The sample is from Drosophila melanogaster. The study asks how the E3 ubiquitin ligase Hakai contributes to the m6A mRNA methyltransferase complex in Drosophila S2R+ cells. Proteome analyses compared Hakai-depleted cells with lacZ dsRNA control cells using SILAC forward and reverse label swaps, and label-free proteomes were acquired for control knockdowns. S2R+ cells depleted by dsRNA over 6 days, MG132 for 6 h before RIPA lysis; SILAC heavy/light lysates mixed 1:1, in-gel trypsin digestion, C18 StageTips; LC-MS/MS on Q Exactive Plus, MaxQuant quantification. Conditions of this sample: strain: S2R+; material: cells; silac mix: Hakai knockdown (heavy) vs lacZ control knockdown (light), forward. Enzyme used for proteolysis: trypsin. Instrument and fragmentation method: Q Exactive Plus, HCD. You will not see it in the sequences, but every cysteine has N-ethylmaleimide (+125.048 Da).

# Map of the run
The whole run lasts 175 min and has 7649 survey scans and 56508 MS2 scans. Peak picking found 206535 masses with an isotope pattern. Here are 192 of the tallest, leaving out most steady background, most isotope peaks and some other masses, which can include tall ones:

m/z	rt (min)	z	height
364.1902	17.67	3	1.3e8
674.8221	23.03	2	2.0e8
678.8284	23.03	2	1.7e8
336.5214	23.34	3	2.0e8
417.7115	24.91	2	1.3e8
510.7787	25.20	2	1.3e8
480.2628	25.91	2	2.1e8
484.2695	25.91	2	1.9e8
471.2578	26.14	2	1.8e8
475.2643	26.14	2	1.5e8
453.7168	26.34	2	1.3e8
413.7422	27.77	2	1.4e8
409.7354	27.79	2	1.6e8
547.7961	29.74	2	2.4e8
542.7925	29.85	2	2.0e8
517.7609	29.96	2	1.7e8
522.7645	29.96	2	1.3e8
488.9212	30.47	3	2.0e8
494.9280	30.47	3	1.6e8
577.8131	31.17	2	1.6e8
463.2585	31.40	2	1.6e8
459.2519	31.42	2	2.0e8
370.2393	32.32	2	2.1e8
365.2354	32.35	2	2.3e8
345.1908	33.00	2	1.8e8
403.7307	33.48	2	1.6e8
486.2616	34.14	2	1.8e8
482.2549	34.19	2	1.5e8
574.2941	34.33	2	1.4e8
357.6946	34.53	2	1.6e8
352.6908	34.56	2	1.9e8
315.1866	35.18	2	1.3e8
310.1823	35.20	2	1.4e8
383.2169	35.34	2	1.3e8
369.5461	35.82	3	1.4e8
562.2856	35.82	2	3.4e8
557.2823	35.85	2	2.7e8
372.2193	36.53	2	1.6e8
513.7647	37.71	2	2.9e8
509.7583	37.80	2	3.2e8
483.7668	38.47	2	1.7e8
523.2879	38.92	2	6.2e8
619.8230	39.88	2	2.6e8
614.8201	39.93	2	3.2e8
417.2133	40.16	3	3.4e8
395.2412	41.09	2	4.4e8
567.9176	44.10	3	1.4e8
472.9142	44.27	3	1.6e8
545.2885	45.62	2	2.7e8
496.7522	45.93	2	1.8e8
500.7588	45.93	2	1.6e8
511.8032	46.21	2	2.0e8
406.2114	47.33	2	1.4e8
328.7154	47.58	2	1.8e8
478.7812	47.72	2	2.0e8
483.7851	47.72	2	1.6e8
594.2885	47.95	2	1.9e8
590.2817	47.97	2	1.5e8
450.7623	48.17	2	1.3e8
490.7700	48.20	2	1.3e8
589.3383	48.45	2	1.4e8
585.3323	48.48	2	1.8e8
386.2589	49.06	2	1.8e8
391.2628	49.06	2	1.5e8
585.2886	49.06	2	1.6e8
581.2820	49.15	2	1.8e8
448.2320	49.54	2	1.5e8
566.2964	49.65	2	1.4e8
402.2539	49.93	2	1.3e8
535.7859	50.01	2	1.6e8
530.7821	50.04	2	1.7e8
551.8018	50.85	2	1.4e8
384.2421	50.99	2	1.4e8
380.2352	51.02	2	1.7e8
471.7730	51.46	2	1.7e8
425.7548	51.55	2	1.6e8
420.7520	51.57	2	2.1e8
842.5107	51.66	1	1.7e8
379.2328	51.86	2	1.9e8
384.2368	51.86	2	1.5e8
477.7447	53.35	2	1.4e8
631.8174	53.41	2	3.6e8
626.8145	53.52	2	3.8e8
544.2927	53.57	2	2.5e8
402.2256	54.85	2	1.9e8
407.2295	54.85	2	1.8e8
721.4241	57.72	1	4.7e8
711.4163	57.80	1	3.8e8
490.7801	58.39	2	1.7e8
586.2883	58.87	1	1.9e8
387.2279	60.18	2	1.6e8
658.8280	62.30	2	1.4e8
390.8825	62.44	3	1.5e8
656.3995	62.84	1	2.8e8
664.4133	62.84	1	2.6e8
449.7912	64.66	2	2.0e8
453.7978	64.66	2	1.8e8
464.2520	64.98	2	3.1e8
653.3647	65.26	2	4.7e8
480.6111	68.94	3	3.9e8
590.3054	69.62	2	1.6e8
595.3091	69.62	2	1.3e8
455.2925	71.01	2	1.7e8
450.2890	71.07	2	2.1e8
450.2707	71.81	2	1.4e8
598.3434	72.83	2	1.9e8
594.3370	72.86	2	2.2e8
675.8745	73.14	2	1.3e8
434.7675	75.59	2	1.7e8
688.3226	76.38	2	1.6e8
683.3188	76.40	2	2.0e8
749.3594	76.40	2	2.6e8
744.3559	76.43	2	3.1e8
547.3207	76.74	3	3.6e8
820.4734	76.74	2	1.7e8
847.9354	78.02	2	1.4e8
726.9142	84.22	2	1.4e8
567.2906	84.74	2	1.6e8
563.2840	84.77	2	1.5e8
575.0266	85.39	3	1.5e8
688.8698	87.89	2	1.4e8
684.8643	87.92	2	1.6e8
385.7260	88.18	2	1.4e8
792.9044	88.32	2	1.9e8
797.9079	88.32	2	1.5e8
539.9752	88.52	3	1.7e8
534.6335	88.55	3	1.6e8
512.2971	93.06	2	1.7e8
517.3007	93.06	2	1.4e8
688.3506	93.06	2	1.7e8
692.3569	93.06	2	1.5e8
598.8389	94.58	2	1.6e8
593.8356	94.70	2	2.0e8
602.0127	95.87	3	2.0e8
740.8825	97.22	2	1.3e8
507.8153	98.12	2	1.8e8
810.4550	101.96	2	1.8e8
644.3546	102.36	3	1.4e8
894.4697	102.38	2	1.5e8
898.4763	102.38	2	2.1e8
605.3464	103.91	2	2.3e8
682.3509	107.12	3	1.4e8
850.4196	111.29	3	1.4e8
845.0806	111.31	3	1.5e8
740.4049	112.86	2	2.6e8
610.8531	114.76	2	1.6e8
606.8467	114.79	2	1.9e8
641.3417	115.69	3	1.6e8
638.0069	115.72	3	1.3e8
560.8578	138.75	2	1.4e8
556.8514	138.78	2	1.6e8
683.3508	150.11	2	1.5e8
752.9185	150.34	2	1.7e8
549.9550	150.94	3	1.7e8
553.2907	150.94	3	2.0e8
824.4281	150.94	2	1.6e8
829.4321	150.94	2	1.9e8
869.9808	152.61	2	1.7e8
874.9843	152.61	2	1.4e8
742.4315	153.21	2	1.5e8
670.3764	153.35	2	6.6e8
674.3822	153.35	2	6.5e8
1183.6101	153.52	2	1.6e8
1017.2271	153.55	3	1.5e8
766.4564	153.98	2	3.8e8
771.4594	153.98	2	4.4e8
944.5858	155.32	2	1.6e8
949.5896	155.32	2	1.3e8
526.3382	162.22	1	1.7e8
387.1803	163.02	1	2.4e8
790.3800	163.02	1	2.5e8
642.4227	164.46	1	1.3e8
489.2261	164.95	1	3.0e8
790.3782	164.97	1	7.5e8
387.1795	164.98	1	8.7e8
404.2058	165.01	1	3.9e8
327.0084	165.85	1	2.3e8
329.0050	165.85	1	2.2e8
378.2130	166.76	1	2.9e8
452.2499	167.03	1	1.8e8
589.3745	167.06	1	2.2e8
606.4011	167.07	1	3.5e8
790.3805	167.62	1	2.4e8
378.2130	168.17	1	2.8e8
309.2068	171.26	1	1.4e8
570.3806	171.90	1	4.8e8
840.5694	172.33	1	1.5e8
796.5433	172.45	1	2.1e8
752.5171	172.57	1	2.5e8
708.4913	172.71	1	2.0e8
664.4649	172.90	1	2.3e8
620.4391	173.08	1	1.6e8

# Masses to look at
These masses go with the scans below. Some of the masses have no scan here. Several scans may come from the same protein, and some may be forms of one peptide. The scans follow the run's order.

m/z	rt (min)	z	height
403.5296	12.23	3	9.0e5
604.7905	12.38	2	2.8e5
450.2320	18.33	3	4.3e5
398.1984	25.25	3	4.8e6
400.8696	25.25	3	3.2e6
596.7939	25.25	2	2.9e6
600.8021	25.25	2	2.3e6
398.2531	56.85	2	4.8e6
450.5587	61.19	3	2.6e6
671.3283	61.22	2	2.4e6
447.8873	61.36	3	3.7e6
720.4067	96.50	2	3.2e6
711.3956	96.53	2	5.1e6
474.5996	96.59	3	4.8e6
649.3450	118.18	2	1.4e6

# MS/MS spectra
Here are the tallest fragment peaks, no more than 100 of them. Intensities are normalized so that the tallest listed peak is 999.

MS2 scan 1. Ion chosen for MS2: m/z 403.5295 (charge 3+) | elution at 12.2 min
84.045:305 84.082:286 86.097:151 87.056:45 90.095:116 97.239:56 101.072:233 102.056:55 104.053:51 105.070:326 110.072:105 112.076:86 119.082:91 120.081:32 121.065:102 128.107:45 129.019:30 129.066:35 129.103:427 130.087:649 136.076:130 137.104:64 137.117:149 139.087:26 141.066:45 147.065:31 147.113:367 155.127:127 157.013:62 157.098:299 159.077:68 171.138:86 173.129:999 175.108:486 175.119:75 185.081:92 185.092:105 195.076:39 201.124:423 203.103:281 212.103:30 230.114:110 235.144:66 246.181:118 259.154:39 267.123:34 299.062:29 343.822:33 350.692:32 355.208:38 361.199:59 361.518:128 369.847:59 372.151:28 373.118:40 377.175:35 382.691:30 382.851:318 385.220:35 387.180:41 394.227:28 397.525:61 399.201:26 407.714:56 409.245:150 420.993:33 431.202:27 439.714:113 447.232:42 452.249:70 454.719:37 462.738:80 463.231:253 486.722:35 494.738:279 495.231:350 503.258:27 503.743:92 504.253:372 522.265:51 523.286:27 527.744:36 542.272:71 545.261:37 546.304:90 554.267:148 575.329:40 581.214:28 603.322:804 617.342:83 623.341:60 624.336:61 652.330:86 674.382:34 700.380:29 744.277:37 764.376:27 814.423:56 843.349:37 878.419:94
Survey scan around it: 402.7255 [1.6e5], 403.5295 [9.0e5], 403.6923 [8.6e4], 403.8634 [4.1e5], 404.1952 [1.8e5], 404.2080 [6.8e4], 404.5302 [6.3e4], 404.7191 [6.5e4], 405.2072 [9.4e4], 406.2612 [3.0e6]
Assignment: TTQNM[+15.9949]AHYVK (secure)
From: 5' nucleotidase B, isoform E (Nt5b, Q9VWV4)
Fragment annotation:
- 84.05: Q-NH3 immonium
- 84.08: K-NH3 immonium
- 87.06: N immonium
- 101.07: Q immonium
- 104.05: M immonium
- 110.07: H immonium
- 129.10: y1-H2O
- 130.09: y1-NH3
- 136.08: Y immonium
- 147.11: y1
- 175.11: a2
- 185.09: b2-H2O
- 203.10: b2
- 246.18: y2
- 350.69: y6-CH4SO++
- 369.85: y9+++
- 382.69: y6++
- 397.53: precursor-H2O+++
- 407.71: y7-CH4SO++
- 409.25: y3
- 431.20: y7-NH3++
- 439.71: y7++
- 495.23: y8-NH3++
- 503.74: y8++
- 522.27: y9-CH4SO++
- 545.26: y9-H2O++
- 546.30: y4
- 554.27: y9++
- 617.34: y5
- 700.38: y6-CH4SO
- 764.38: y6
- 814.42: y7-CH4SO
- 878.42: y7

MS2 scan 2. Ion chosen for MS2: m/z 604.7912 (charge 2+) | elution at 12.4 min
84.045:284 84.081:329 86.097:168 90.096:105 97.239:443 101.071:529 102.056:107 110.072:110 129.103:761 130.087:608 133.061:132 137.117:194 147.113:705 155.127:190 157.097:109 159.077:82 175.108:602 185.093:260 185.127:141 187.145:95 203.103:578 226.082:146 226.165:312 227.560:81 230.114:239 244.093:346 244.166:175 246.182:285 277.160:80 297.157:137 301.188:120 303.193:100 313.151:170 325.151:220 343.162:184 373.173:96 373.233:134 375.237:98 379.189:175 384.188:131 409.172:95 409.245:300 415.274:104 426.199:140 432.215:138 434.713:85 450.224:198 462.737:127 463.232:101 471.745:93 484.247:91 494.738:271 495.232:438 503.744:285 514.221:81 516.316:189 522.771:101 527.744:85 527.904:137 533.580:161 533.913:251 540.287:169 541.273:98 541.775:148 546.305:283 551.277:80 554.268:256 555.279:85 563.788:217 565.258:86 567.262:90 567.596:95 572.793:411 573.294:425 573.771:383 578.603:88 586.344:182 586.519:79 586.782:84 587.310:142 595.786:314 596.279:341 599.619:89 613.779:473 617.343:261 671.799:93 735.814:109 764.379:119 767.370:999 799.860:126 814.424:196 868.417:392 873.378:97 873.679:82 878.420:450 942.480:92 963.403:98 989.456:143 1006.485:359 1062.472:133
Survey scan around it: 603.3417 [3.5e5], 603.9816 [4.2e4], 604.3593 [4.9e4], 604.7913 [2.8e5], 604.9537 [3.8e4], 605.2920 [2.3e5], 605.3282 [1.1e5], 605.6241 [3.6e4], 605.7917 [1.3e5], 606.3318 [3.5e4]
Same neutral mass as scan 1, at another charge and at about the same time. Recurring here: that scan's y2, y3, y4, y5, y6, y7, y8++ and y9++.
Assignment: TTQNM[+15.9949]AHYVK (secure)
From: 5' nucleotidase B, isoform E (Nt5b, Q9VWV4)
Fragment annotation:
- 84.05: Q-NH3 immonium
- 84.08: K-NH3 immonium
- 101.07: Q immonium
- 110.07: H immonium
- 129.10: y1-H2O
- 130.09: y1-NH3
- 147.11: y1
- 175.11: a2
- 185.09: b2-H2O
- 203.10: b2
- 246.18: y2
- 313.15: b3-H2O
- 409.25: y3
- 471.75: y8-CH4SO++
- 495.23: y8-NH3++
- 503.74: y8++
- 546.31: y4
- 554.27: y9++
- 572.79: precursor-CH4SO++
- 573.29: precursor-CH4SO++ 13C
- 595.79: precursor-H2O++
- 596.28: precursor-NH3++
- 617.34: y5
- 764.38: y6
- 814.42: y7-CH4SO
- 878.42: y7
- 942.48: y8-CH4SO
- 963.40: b8
- 989.46: y8-NH3
- 1006.49: y8
- 1062.47: b9

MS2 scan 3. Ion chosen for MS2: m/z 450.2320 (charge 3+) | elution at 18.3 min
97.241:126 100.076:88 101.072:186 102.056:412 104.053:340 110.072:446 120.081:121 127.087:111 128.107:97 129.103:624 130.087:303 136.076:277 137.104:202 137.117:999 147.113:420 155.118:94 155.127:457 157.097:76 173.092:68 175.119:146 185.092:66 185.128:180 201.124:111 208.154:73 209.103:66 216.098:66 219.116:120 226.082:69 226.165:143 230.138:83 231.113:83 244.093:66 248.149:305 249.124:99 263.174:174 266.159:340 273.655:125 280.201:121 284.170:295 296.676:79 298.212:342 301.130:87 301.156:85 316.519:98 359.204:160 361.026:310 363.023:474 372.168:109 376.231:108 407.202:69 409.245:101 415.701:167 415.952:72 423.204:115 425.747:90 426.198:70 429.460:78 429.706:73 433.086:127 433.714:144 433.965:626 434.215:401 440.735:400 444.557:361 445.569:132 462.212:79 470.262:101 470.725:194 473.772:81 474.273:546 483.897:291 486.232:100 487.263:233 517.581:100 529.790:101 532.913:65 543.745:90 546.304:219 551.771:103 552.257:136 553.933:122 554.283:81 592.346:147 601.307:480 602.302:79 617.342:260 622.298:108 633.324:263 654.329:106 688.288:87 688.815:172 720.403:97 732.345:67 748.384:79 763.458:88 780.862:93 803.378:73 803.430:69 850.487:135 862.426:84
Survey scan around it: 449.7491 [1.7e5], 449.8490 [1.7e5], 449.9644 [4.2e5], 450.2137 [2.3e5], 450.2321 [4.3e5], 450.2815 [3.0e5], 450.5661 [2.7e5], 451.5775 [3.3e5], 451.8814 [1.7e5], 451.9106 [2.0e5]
Compared with scan 2, this peptide measures about 140.11 Da heavier. The peaks in common include that scan's y1, y3, y4 and y5.
Assignment: RTTQNMAHYVK (secure)
From: 5' nucleotidase B, isoform E (Nt5b, Q9VWV4)
Fragment annotation:
- 101.07: Q immonium
- 104.05: M immonium
- 110.07: H immonium
- 129.10: y1-H2O
- 130.09: y1-NH3
- 136.08: Y immonium
- 147.11: y1
- 273.66: y4++
- 301.16: b5++
- 359.20: b3
- 372.17: internal-AHY
- 409.25: y3
- 423.20: y7-NH3++
- 444.56: precursor-NH3+++
- 462.21: b8-NH3++
- 470.73: b8++
- 487.26: b4
- 543.75: b9-NH3++
- 546.30: y4
- 552.26: b9++
- 601.31: b5
- 617.34: y5
- 732.35: b6
- 748.38: y6
- 803.38: b7
- 862.43: y7

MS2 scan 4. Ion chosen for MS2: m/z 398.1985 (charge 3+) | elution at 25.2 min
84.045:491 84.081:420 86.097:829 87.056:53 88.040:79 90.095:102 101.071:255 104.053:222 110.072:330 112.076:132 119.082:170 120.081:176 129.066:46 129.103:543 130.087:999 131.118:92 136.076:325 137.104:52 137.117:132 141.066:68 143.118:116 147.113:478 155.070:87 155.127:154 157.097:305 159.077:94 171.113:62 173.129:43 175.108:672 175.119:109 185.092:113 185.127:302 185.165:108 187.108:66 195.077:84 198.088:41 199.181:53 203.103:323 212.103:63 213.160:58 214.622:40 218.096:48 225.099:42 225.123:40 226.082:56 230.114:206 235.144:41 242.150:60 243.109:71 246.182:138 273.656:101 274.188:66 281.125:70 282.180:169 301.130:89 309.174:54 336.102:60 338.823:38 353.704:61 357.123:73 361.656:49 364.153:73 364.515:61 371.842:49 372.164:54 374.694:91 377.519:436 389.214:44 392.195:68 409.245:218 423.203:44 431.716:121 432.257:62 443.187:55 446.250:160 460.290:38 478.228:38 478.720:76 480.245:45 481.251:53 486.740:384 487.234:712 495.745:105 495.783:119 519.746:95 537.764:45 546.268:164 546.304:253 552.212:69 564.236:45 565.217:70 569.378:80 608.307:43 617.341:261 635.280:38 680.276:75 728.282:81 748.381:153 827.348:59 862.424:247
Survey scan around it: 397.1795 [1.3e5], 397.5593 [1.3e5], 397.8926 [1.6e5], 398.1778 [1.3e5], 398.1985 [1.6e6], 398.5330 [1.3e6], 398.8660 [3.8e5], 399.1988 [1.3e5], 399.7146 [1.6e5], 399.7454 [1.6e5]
Against scan 1, the neutral mass is about 15.99 Da lighter. Recurring here: scan 1's b2, y1, y2, y3, y4 and y5. Moved by the same mass, divided by the ion's charge: scan 1's y6 to 748.38, y6++ to 374.69, y7 to 862.42, y7++ to 431.72, y8++ to 495.75.
Assignment: TTQNMAHYVK (secure)
From: 5' nucleotidase B, isoform E (Nt5b, Q9VWV4)
Fragment annotation:
- 84.05: Q-NH3 immonium
- 84.08: K-NH3 immonium
- 87.06: N immonium
- 101.07: Q immonium
- 104.05: M immonium
- 110.07: H immonium
- 129.10: y1-H2O
- 130.09: y1-NH3
- 136.08: Y immonium
- 147.11: y1
- 175.11: a2
- 185.09: b2-H2O
- 203.10: b2
- 212.10: internal-TQ-H2O
- 230.11: internal-TQ
- 243.11: internal-QN
- 246.18: y2
- 273.66: y4++
- 301.13: internal-HY
- 309.17: y5++
- 364.52: y9+++
- 372.16: internal-AHY
- 374.69: y6++
- 392.20: precursor-H2O+++
- 409.25: y3
- 423.20: y7-NH3++
- 431.72: y7++
- 487.23: y8-NH3++
- 495.75: y8++
- 546.27: y9++
- 546.30: y4
- 617.34: y5
- 748.38: y6
- 862.42: y7

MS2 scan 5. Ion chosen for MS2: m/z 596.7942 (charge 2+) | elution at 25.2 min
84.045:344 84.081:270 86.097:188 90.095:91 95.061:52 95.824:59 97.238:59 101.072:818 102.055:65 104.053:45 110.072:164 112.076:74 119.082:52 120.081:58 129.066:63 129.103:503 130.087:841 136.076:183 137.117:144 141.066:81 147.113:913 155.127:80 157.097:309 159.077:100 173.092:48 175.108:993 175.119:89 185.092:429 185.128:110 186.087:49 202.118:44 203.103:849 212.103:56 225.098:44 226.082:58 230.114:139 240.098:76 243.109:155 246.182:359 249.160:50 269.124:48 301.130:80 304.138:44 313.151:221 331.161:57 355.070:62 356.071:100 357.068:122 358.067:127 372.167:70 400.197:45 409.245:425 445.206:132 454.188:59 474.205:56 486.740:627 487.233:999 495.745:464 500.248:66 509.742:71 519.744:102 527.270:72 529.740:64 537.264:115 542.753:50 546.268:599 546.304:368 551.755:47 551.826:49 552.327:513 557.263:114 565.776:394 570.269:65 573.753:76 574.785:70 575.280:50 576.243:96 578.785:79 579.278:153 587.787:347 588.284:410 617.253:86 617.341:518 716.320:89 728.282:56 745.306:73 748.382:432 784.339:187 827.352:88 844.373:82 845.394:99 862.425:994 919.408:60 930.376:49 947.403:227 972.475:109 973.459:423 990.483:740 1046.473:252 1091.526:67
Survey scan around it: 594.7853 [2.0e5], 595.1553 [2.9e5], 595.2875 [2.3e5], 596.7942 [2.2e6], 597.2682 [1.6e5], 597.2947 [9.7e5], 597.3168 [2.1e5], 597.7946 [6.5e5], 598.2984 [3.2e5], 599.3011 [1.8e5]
The same neutral mass as scan 4, at another charge and at about the same time. Recurring here: that scan's y2, y3, y4, y5, y6, y7, y8++ and y9++.
Assignment: TTQNMAHYVK (secure)
From: 5' nucleotidase B, isoform E (Nt5b, Q9VWV4)
Fragment annotation:
- 84.05: Q-NH3 immonium
- 84.08: K-NH3 immonium
- 101.07: Q immonium
- 104.05: M immonium
- 110.07: H immonium
- 129.10: y1-H2O
- 130.09: y1-NH3
- 136.08: Y immonium
- 147.11: y1
- 175.11: a2
- 185.09: b2-H2O
- 202.12: internal-TQ-CO
- 203.10: b2
- 212.10: internal-TQ-H2O
- 230.11: internal-TQ
- 243.11: internal-QN
- 246.18: y2
- 301.13: internal-HY
- 313.15: b3-H2O
- 331.16: b3
- 372.17: internal-AHY
- 400.20: internal-HYV
- 409.25: y3
- 445.21: b4
- 454.19: internal-NMAH
- 474.21: b8++
- 487.23: y8-NH3++
- 495.75: y8++
- 537.26: y9-H2O++
- 546.27: y9++
- 546.30: y4
- 576.24: b5
- 587.79: precursor-H2O++
- 588.28: precursor-NH3++
- 617.34: y5
- 748.38: y6
- 784.34: b7
- 845.39: y7-NH3
- 862.43: y7
- 919.41: a8
- 930.38: b8-NH3
- 947.40: b8
- 973.46: y8-NH3
- 990.48: y8
- 1046.47: b9
- 1091.53: y9

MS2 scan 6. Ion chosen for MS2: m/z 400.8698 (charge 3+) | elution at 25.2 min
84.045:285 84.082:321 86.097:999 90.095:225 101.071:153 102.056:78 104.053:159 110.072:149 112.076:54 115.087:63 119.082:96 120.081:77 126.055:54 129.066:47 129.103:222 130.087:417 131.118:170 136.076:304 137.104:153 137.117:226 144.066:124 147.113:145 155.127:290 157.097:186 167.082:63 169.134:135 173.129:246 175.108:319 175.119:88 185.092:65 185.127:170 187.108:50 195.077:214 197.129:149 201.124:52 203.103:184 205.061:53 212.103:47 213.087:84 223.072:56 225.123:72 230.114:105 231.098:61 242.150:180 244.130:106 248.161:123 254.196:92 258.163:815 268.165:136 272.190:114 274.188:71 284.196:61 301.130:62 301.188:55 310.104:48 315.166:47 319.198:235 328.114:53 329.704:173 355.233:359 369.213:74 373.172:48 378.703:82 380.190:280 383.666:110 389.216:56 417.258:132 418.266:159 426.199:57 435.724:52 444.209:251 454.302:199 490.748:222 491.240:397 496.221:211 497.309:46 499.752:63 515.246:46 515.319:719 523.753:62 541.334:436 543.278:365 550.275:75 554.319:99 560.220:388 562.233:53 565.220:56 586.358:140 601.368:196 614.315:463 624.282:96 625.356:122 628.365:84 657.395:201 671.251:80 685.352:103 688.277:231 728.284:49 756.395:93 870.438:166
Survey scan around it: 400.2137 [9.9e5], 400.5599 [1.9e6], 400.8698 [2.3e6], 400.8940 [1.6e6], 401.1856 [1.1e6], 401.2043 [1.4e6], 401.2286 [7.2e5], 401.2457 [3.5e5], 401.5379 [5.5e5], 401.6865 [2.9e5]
Against scan 5, the neutral mass is about 8.01 Da heavier. The peaks in common include that scan's b2. Shifted by that mass: scan 5's y1 to 155.13, y2 to 254.20, y3 to 417.26, y4 to 554.32, y5 to 625.36.
Assignment: TTQNMAHYVK[+8.0142] (secure)
From: 5' nucleotidase B, isoform E (Nt5b, Q9VWV4)
Fragment annotation:
- 84.05: Q-NH3 immonium
- 101.07: Q immonium
- 104.05: M immonium
- 110.07: H immonium
- 136.08: Y immonium
- 137.12: y1-H2O
- 155.13: y1
- 175.11: a2
- 185.09: b2-H2O
- 203.10: b2
- 254.20: y2
- 378.70: y6++
- 383.67: b7-H2O++
- 417.26: y3
- 435.72: y7++
- 491.24: y8-NH3++
- 499.75: y8++
- 550.28: y9++
- 554.32: y4
- 625.36: y5
- 756.40: y6
- 870.44: y7

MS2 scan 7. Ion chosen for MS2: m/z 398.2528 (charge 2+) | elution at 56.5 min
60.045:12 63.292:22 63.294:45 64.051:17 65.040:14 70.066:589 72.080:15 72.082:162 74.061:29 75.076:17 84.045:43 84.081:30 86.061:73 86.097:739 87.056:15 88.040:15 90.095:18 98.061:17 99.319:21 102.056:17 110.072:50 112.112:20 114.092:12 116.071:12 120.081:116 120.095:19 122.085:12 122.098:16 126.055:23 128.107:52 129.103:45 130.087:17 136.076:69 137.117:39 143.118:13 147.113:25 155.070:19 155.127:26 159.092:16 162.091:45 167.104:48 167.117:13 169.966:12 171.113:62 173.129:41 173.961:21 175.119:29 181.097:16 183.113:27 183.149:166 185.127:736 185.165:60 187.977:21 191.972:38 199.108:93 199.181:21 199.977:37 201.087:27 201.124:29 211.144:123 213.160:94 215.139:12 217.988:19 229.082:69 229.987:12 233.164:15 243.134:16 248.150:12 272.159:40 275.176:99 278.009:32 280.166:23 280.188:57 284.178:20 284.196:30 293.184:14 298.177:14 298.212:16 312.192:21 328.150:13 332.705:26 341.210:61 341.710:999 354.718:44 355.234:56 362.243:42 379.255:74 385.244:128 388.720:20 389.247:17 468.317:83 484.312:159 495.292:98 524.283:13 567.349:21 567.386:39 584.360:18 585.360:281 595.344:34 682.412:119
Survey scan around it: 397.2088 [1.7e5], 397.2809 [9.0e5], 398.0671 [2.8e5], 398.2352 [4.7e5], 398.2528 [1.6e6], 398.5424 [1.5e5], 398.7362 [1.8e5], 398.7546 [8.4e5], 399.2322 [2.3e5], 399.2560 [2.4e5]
Assignment: LPTVLSR[+10.0083] (secure)
From: 5' nucleotidase B, isoform E (Nt5b, Q9VWV4)
Fragment annotation:
- 60.05: S immonium
- 70.07: P immonium
- 72.08: V immonium
- 74.06: T immonium
- 86.10: L/I immonium
- 167.12: y1-H2O
- 171.11: internal-PT-CO
- 173.13: internal-TV-CO
- 181.10: internal-PT-H2O
- 183.11: internal-TV-H2O
- 183.15: a2
- 185.13: y1
- 185.17: internal-VL-CO
- 199.11: internal-PT
- 201.12: internal-TV
- 211.14: b2
- 213.16: internal-VL
- 272.16: y2
- 280.17: internal-PTV-H2O
- 284.18: y5-H2O++
- 284.20: a3
- 293.18: y5++
- 298.18: internal-PTV
- 312.19: b3
- 332.71: y6-H2O++
- 341.71: y6++
- 385.24: y3
- 389.25: precursor-H2O++
- 484.31: y4
- 567.35: y5-H2O
- 585.36: y5
- 682.41: y6

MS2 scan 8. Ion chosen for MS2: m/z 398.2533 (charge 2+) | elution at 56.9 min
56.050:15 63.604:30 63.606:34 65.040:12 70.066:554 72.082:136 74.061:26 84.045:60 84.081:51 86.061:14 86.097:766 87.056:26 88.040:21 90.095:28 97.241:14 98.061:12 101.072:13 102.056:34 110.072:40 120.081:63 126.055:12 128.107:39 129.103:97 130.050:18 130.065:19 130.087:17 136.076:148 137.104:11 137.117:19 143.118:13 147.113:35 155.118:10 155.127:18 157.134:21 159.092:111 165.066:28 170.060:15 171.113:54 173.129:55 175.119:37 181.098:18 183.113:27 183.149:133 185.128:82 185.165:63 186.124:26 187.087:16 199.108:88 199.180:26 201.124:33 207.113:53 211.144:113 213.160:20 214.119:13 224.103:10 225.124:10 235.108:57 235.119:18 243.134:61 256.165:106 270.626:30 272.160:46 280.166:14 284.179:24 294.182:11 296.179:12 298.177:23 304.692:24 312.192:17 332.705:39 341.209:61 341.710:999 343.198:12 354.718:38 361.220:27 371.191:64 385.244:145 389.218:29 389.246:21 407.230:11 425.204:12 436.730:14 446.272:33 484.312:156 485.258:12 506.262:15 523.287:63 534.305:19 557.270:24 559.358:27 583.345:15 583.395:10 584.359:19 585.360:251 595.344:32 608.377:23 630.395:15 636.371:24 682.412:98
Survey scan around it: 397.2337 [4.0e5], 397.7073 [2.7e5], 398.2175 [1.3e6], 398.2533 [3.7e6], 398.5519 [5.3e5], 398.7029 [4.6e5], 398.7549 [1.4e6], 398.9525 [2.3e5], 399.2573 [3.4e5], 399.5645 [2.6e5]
The same precursor as scan 7 and at about the same time. Recurring here: that scan's b3, y1, y2, y3, y4, y5, y6 and y6++.
Assignment: LPTVLSR[+10.0083] (secure)
From: 5' nucleotidase B, isoform E (Nt5b, Q9VWV4)
Fragment annotation:
- 70.07: P immonium
- 72.08: V immonium
- 74.06: T immonium
- 86.10: L/I immonium
- 171.11: internal-PT-CO
- 173.13: internal-TV-CO
- 181.10: internal-PT-H2O
- 183.11: internal-TV-H2O
- 183.15: a2
- 185.13: y1
- 185.17: internal-VL-CO
- 199.11: internal-PT
- 201.12: internal-TV
- 211.14: b2
- 213.16: internal-VL
- 272.16: y2
- 280.17: internal-PTV-H2O
- 284.18: y5-H2O++
- 294.18: b3-H2O
- 298.18: internal-PTV
- 312.19: b3
- 332.71: y6-H2O++
- 341.71: y6++
- 385.24: y3
- 389.25: precursor-H2O++
- 484.31: y4
- 585.36: y5
- 682.41: y6

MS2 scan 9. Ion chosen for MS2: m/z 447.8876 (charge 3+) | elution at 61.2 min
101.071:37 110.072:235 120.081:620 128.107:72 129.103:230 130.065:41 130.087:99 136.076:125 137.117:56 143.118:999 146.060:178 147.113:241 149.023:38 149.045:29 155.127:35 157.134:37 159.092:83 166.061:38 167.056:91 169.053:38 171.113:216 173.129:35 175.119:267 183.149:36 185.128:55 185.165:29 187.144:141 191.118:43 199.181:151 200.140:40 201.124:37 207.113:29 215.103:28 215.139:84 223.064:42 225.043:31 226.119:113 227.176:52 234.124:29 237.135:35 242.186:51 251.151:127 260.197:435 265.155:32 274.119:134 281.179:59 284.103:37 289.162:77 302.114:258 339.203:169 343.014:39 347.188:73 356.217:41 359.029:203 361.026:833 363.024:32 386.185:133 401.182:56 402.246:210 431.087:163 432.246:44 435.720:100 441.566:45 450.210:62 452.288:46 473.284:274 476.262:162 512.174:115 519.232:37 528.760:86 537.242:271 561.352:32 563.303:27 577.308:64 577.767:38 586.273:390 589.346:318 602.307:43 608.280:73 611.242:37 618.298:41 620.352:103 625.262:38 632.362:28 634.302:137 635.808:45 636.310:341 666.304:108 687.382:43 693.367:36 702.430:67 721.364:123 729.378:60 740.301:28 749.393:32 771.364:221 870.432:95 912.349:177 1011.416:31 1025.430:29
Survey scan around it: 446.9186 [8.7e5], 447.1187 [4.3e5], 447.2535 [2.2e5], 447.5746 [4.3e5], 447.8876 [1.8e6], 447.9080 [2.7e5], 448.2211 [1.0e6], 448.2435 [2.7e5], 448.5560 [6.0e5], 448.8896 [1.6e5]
Assignment: AVDWVHSDGDLK (secure)
From: 5' nucleotidase B, isoform E (Nt5b, Q9VWV4)
Fragment annotation:
- 110.07: H immonium
- 129.10: y1-H2O
- 130.09: y1-NH3
- 143.12: a2
- 147.11: y1
- 159.09: W immonium
- 171.11: b2
- 242.19: y2-H2O
- 260.20: y2
- 386.19: y7++
- 401.18: internal-VDW
- 432.25: y4
- 435.72: y8++
- 528.76: y9++
- 586.27: y10++
- 634.30: y6
- 635.81: y11++
- 771.36: y7
- 870.43: y8
Likely also present: SPTHAGGLFAINR, charge 3, m/z 447.58; its peaks: y1 175.12, y2 289.16, y3 402.25, y4 473.28, b7 608.28, y5 620.35, b8 721.36

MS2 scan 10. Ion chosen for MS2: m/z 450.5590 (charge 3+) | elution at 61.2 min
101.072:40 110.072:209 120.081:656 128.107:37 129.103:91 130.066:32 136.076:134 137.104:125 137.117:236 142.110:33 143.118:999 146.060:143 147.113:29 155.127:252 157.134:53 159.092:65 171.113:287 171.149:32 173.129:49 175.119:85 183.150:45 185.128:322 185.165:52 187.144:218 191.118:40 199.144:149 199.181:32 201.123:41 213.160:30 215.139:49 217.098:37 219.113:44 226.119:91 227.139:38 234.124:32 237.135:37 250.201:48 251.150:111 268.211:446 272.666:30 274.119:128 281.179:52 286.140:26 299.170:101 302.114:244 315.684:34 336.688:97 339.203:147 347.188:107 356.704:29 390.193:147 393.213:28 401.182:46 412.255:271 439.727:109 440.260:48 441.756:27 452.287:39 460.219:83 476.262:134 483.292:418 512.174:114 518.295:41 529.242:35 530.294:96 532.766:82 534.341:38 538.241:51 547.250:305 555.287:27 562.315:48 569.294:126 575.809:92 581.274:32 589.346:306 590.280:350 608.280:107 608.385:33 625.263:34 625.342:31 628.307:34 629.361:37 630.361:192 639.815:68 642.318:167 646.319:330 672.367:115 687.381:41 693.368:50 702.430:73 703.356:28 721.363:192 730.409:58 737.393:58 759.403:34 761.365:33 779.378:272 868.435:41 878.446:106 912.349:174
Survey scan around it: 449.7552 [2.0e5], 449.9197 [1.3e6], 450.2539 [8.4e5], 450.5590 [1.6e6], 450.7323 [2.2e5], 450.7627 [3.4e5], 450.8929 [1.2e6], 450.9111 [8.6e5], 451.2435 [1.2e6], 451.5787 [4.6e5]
Against scan 9, this peptide measures about 8.01 Da heavier. Shared peaks include scan 9's b2. Moved by the same mass: scan 9's y1 to 155.13, y2 to 268.21, y4 to 440.26, y6 to 642.32, y7 to 779.38.
Assignment: AVDWVHSDGDLK[+8.0142] (secure)
From: 5' nucleotidase B, isoform E (Nt5b, Q9VWV4)
Fragment annotation:
- 110.07: H immonium
- 137.12: y1-H2O
- 143.12: a2
- 155.13: y1
- 159.09: W immonium
- 171.11: b2
- 250.20: y2-H2O
- 268.21: y2
- 286.14: b3
- 390.19: y7++
- 401.18: internal-VDW
- 439.73: y8++
- 440.26: y4
- 532.77: y9++
- 538.24: internal-DWVH
- 555.29: y5
- 581.27: y10-H2O++
- 590.28: y10++
- 639.82: y11++
- 642.32: y6
- 761.37: y7-H2O
- 779.38: y7
- 878.45: y8

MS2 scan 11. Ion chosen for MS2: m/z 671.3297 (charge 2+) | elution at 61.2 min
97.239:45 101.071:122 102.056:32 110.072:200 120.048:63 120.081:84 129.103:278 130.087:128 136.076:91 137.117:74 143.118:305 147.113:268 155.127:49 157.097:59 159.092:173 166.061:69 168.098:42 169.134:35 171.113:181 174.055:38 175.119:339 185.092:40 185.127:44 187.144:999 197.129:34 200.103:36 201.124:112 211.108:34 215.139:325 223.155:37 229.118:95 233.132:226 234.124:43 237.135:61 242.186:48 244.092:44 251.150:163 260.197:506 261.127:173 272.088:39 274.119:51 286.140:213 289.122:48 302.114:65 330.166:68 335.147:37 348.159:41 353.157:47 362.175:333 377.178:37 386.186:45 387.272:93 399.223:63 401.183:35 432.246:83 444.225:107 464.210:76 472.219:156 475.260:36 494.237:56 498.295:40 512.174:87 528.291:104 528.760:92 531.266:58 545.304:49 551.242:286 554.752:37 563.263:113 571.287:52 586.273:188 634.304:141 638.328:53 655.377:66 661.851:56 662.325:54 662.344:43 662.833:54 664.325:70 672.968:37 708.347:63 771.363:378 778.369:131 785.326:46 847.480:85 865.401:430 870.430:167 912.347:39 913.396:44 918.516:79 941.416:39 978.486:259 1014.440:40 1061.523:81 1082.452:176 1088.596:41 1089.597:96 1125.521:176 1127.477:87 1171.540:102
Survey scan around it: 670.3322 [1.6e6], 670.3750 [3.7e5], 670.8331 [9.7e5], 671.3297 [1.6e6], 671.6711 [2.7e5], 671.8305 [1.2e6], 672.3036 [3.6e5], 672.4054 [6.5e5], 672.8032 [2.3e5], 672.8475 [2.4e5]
Same neutral mass as scan 9, in a different charge state and at about the same time. The peaks in common include scan 9's y2, y4, y6, y7, y7++, y8, y9++ and y10++.
Assignment: AVDWVHSDGDLK (secure)
From: 5' nucleotidase B, isoform E (Nt5b, Q9VWV4)
Fragment annotation:
- 110.07: H immonium
- 129.10: y1-H2O
- 130.09: y1-NH3
- 143.12: a2
- 147.11: y1
- 159.09: W immonium
- 171.11: b2
- 242.19: y2-H2O
- 260.20: y2
- 286.14: b3
- 377.18: y7-H2O++
- 386.19: y7++
- 401.18: internal-VDW
- 432.25: y4
- 444.23: a4
- 472.22: b4
- 528.76: y9++
- 571.29: b5
- 586.27: y10++
- 634.30: y6
- 662.33: precursor-H2O++
- 708.35: b6
- 771.36: y7
- 870.43: y8
- 1082.45: b10
- 1171.54: y10

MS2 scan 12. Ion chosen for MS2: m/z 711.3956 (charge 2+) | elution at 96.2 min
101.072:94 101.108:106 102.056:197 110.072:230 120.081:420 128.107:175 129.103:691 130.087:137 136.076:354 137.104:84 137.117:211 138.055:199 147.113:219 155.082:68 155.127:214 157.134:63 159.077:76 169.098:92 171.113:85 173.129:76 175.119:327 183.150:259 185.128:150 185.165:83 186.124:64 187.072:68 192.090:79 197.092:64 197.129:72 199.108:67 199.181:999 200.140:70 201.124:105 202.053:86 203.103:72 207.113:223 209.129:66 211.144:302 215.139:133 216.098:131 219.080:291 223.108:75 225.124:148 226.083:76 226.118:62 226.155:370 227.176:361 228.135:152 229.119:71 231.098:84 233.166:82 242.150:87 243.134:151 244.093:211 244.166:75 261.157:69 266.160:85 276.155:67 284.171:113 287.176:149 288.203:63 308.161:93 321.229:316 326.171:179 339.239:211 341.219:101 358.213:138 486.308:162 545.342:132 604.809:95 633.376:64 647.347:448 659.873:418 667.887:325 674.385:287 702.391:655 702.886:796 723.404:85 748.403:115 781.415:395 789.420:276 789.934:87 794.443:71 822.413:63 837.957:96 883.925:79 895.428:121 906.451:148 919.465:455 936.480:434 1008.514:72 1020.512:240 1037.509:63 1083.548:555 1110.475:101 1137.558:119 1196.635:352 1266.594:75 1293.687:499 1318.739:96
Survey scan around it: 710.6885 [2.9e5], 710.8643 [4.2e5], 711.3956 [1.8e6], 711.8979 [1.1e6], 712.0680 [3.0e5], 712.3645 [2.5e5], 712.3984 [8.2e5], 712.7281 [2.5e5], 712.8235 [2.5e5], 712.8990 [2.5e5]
Assignment: KPLFFDEGTVLR (secure)
From: 5' nucleotidase B, isoform E (Nt5b, Q9VWV4)
Fragment annotation:
- 101.11: a1
- 102.06: E immonium
- 120.08: F immonium
- 175.12: y1
- 209.13: b2-NH3
- 226.16: b2
- 288.20: y2
- 321.23: b3-H2O
- 339.24: b3
- 358.21: internal-PLF
- 486.31: b4
- 545.34: y5
- 633.38: b5
- 647.35: y11++
- 674.39: y6
- 702.39: precursor-H2O++
- 702.89: precursor-NH3++
- 748.40: b6
- 936.48: y8
- 1083.55: y9
- 1196.64: y10
- 1293.69: y11

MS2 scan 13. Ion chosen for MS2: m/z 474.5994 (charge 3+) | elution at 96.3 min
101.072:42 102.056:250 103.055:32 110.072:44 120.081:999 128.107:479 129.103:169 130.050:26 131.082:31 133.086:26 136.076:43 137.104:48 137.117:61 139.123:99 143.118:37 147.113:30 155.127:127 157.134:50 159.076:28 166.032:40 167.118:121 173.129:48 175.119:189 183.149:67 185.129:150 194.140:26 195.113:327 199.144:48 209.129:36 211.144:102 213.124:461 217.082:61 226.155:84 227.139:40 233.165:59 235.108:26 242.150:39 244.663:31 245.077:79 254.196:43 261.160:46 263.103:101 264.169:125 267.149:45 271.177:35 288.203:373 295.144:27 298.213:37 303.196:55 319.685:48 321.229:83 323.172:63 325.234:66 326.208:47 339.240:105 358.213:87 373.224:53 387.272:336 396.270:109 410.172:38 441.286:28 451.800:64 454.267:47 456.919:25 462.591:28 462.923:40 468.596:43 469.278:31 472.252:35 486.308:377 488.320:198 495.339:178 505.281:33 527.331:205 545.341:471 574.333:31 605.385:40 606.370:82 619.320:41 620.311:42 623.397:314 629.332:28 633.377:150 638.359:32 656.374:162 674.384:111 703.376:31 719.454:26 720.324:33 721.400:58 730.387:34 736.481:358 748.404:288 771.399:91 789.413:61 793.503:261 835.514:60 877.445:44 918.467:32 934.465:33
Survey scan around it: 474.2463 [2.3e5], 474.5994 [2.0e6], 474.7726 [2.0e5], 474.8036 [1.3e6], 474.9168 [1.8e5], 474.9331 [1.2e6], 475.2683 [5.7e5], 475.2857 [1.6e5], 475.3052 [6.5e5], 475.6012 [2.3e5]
Same neutral mass as scan 12, in a different charge state and at about the same time. Shared peaks include that scan's b3, b4, b5, b6, y1, y2, y5 and y6.
Assignment: KPLFFDEGTVLR (secure)
From: 5' nucleotidase B, isoform E (Nt5b, Q9VWV4)
Fragment annotation:
- 102.06: E immonium
- 120.08: F immonium
- 131.08: internal-GT-CO
- 159.08: internal-GT
- 175.12: y1
- 183.15: internal-PL-CO
- 194.14: y3++
- 209.13: b2-NH3
- 211.14: internal-PL
- 217.08: internal-DE-CO
- 226.16: b2
- 233.17: internal-LF-CO
- 235.11: internal-FD-CO
- 244.66: y4++
- 245.08: internal-DE
- 261.16: internal-LF
- 263.10: internal-FD
- 264.17: y5-H2O++
- 267.15: internal-FF-CO
- 271.18: y2-NH3
- 288.20: y2
- 295.14: internal-FF
- 321.23: b3-H2O
- 339.24: b3
- 358.21: internal-PLF
- 387.27: y3
- 410.17: internal-FFD
- 468.60: precursor-H2O+++
- 469.28: b4-NH3
- 486.31: b4
- 488.32: y4
- 505.28: internal-PLFF
- 527.33: y5-H2O
- 545.34: y5
- 605.39: a5
- 620.31: internal-PLFFD
- 633.38: b5
- 656.37: y6-H2O
- 674.38: y6
- 730.39: b6-H2O
- 748.40: b6
- 771.40: y7-H2O
- 789.41: y7
- 877.45: b7
- 918.47: y8-H2O
- 934.47: b8

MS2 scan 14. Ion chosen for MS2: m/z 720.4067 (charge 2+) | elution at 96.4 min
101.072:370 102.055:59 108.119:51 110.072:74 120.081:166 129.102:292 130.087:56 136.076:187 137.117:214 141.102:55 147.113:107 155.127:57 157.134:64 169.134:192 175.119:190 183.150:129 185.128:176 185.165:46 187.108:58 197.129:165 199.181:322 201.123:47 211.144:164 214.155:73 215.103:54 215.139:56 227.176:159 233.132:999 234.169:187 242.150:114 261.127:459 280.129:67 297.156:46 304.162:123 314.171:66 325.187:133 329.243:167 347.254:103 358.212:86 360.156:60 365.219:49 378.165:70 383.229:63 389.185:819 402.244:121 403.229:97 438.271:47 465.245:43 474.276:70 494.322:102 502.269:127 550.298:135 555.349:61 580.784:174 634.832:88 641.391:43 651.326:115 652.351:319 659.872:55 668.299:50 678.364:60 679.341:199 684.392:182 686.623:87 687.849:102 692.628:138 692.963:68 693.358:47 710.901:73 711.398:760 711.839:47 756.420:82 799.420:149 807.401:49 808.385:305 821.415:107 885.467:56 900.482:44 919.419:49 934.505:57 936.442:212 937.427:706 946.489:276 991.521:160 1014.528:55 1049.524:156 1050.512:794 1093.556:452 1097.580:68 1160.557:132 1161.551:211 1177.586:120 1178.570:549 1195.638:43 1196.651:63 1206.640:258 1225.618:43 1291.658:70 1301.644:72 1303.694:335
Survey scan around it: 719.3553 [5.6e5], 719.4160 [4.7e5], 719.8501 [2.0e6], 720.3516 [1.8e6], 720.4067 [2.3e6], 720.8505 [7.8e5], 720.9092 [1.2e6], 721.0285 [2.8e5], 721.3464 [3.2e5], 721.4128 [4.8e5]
Assignment: K[+8.0142]PLFFDEGTVLR[+10.0083] (secure)
From: 5' nucleotidase B, isoform E (Nt5b, Q9VWV4)
Fragment annotation:
- 102.06: E immonium
- 120.08: F immonium
- 185.13: y1
- 234.17: b2
- 329.24: b3-H2O
- 347.25: b3
- 358.21: internal-PLF
- 494.32: b4
- 555.35: y5
- 641.39: b5
- 652.35: y11++
- 684.39: y6
- 711.40: precursor-H2O++
- 756.42: b6
- 799.42: y7
- 885.47: b7
- 946.49: y8
- 1093.56: y9
- 1206.64: y10
- 1303.69: y11

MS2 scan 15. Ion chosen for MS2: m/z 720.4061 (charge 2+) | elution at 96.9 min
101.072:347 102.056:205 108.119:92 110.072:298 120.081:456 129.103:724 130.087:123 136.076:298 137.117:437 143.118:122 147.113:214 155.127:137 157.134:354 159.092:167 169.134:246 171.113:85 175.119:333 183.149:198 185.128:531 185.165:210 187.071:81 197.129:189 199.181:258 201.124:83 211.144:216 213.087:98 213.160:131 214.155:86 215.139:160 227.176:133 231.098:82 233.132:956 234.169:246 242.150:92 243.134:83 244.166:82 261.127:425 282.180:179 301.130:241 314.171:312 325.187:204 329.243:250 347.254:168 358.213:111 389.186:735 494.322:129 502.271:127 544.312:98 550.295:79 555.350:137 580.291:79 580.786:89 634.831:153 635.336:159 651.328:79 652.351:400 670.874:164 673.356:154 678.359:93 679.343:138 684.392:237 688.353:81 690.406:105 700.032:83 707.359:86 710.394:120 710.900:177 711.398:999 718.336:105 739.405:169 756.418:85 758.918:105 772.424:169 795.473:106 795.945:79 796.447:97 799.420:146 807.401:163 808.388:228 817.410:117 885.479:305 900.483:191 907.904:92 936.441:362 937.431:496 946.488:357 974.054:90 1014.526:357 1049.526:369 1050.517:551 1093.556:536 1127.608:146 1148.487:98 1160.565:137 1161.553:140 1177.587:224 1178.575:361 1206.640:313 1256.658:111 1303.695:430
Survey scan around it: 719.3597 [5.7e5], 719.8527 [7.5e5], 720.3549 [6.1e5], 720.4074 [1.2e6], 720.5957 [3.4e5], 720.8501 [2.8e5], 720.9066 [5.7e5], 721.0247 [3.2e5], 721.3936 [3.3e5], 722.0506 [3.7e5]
Same precursor as scan 14 and at about the same time. Shared peaks include that scan's y5, y6, y7, y8, y9, y10, y11 and y11++.
Assignment: K[+8.0142]PLFFDEGTVLR[+10.0083] (secure)
From: 5' nucleotidase B, isoform E (Nt5b, Q9VWV4)
Fragment annotation:
- 102.06: E immonium
- 120.08: F immonium
- 185.13: y1
- 234.17: b2
- 329.24: b3-H2O
- 347.25: b3
- 358.21: internal-PLF
- 494.32: b4
- 555.35: y5
- 652.35: y11++
- 684.39: y6
- 711.40: precursor-H2O++
- 756.42: b6
- 799.42: y7
- 946.49: y8
- 1093.56: y9
- 1206.64: y10
- 1303.70: y11

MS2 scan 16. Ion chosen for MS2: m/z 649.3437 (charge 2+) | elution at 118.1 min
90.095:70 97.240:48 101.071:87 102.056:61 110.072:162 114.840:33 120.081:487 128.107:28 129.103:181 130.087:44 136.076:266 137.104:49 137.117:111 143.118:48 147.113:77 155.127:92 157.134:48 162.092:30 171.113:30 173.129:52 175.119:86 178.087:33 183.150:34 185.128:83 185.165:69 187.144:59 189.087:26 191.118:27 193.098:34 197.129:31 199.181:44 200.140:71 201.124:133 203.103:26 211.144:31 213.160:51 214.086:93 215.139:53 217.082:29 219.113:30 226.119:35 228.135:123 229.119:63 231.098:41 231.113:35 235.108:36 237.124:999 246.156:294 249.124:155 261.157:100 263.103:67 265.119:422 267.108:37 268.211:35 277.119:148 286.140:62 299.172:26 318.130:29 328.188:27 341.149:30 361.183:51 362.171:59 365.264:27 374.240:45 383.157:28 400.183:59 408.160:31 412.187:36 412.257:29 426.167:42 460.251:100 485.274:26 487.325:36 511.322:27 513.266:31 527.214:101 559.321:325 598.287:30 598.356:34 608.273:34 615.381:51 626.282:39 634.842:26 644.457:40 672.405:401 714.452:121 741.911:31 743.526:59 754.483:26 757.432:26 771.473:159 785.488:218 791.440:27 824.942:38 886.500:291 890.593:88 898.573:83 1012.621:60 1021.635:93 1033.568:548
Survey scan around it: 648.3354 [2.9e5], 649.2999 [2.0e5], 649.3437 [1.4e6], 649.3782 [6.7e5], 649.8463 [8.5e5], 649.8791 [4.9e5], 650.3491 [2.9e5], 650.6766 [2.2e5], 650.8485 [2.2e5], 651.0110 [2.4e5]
Assignment: TYFDVIVVDAR (secure)
From: 5' nucleotidase B, isoform E (Nt5b, Q9VWV4)
Fragment annotation:
- 120.08: F immonium
- 136.08: Y immonium
- 175.12: y1
- 185.17: internal-VI-CO
- 213.16: internal-VI
- 235.11: internal-FD-CO
- 237.12: a2
- 246.16: y2
- 263.10: internal-FD
- 265.12: b2
- 328.19: internal-DVI
- 361.18: y3
- 362.17: internal-FDV
- 412.19: b3
- 426.17: internal-YFD
- 460.25: y4
- 527.21: b4
- 559.32: y5
- 598.29: a5
- 608.27: b5-H2O
- 626.28: b5
- 672.41: y6
- 771.47: y7
- 886.50: y8
- 1033.57: y9
Likely also present: GDINLAVQLLNK, charge 2, m/z 649.38; its peaks: y1 147.11, y2 261.16, b3 286.14, y3 374.24, b4 400.18, y4 487.33, b5 513.27, y5 615.38, y6 714.45, y7 785.49, y8 898.57, y9 1012.62

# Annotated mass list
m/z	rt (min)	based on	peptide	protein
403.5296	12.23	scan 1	TTQNM[+15.9949]AHYVK	Nt5b
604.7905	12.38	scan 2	TTQNM[+15.9949]AHYVK	Nt5b
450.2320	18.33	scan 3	RTTQNMAHYVK	Nt5b
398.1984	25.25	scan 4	TTQNMAHYVK	Nt5b
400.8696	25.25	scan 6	TTQNMAHYVK[+8.0142]	Nt5b
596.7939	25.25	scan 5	TTQNMAHYVK	Nt5b
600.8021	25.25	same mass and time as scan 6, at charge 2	TTQNMAHYVK[+8.0142]	Nt5b
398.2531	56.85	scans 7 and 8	LPTVLSR[+10.0083]	Nt5b
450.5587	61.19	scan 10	AVDWVHSDGDLK[+8.0142]	Nt5b
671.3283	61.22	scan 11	AVDWVHSDGDLK	Nt5b
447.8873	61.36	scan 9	AVDWVHSDGDLK	Nt5b
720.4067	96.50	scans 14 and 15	K[+8.0142]PLFFDEGTVLR[+10.0083]	Nt5b
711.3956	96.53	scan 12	KPLFFDEGTVLR	Nt5b
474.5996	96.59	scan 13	KPLFFDEGTVLR	Nt5b
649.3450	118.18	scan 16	TYFDVIVVDAR	Nt5b

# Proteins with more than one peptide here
- Scans 1, 2, 3, 4, 5, 6, 7, 8, 9, 10, 11, 12, 13, 14, 15 and 16: 6 peptides of 5' nucleotidase B, isoform E (Nt5b, Q9VWV4). These scans cover residues 246-257, 259-269, 274-280 and 324-346 of its 630 residues.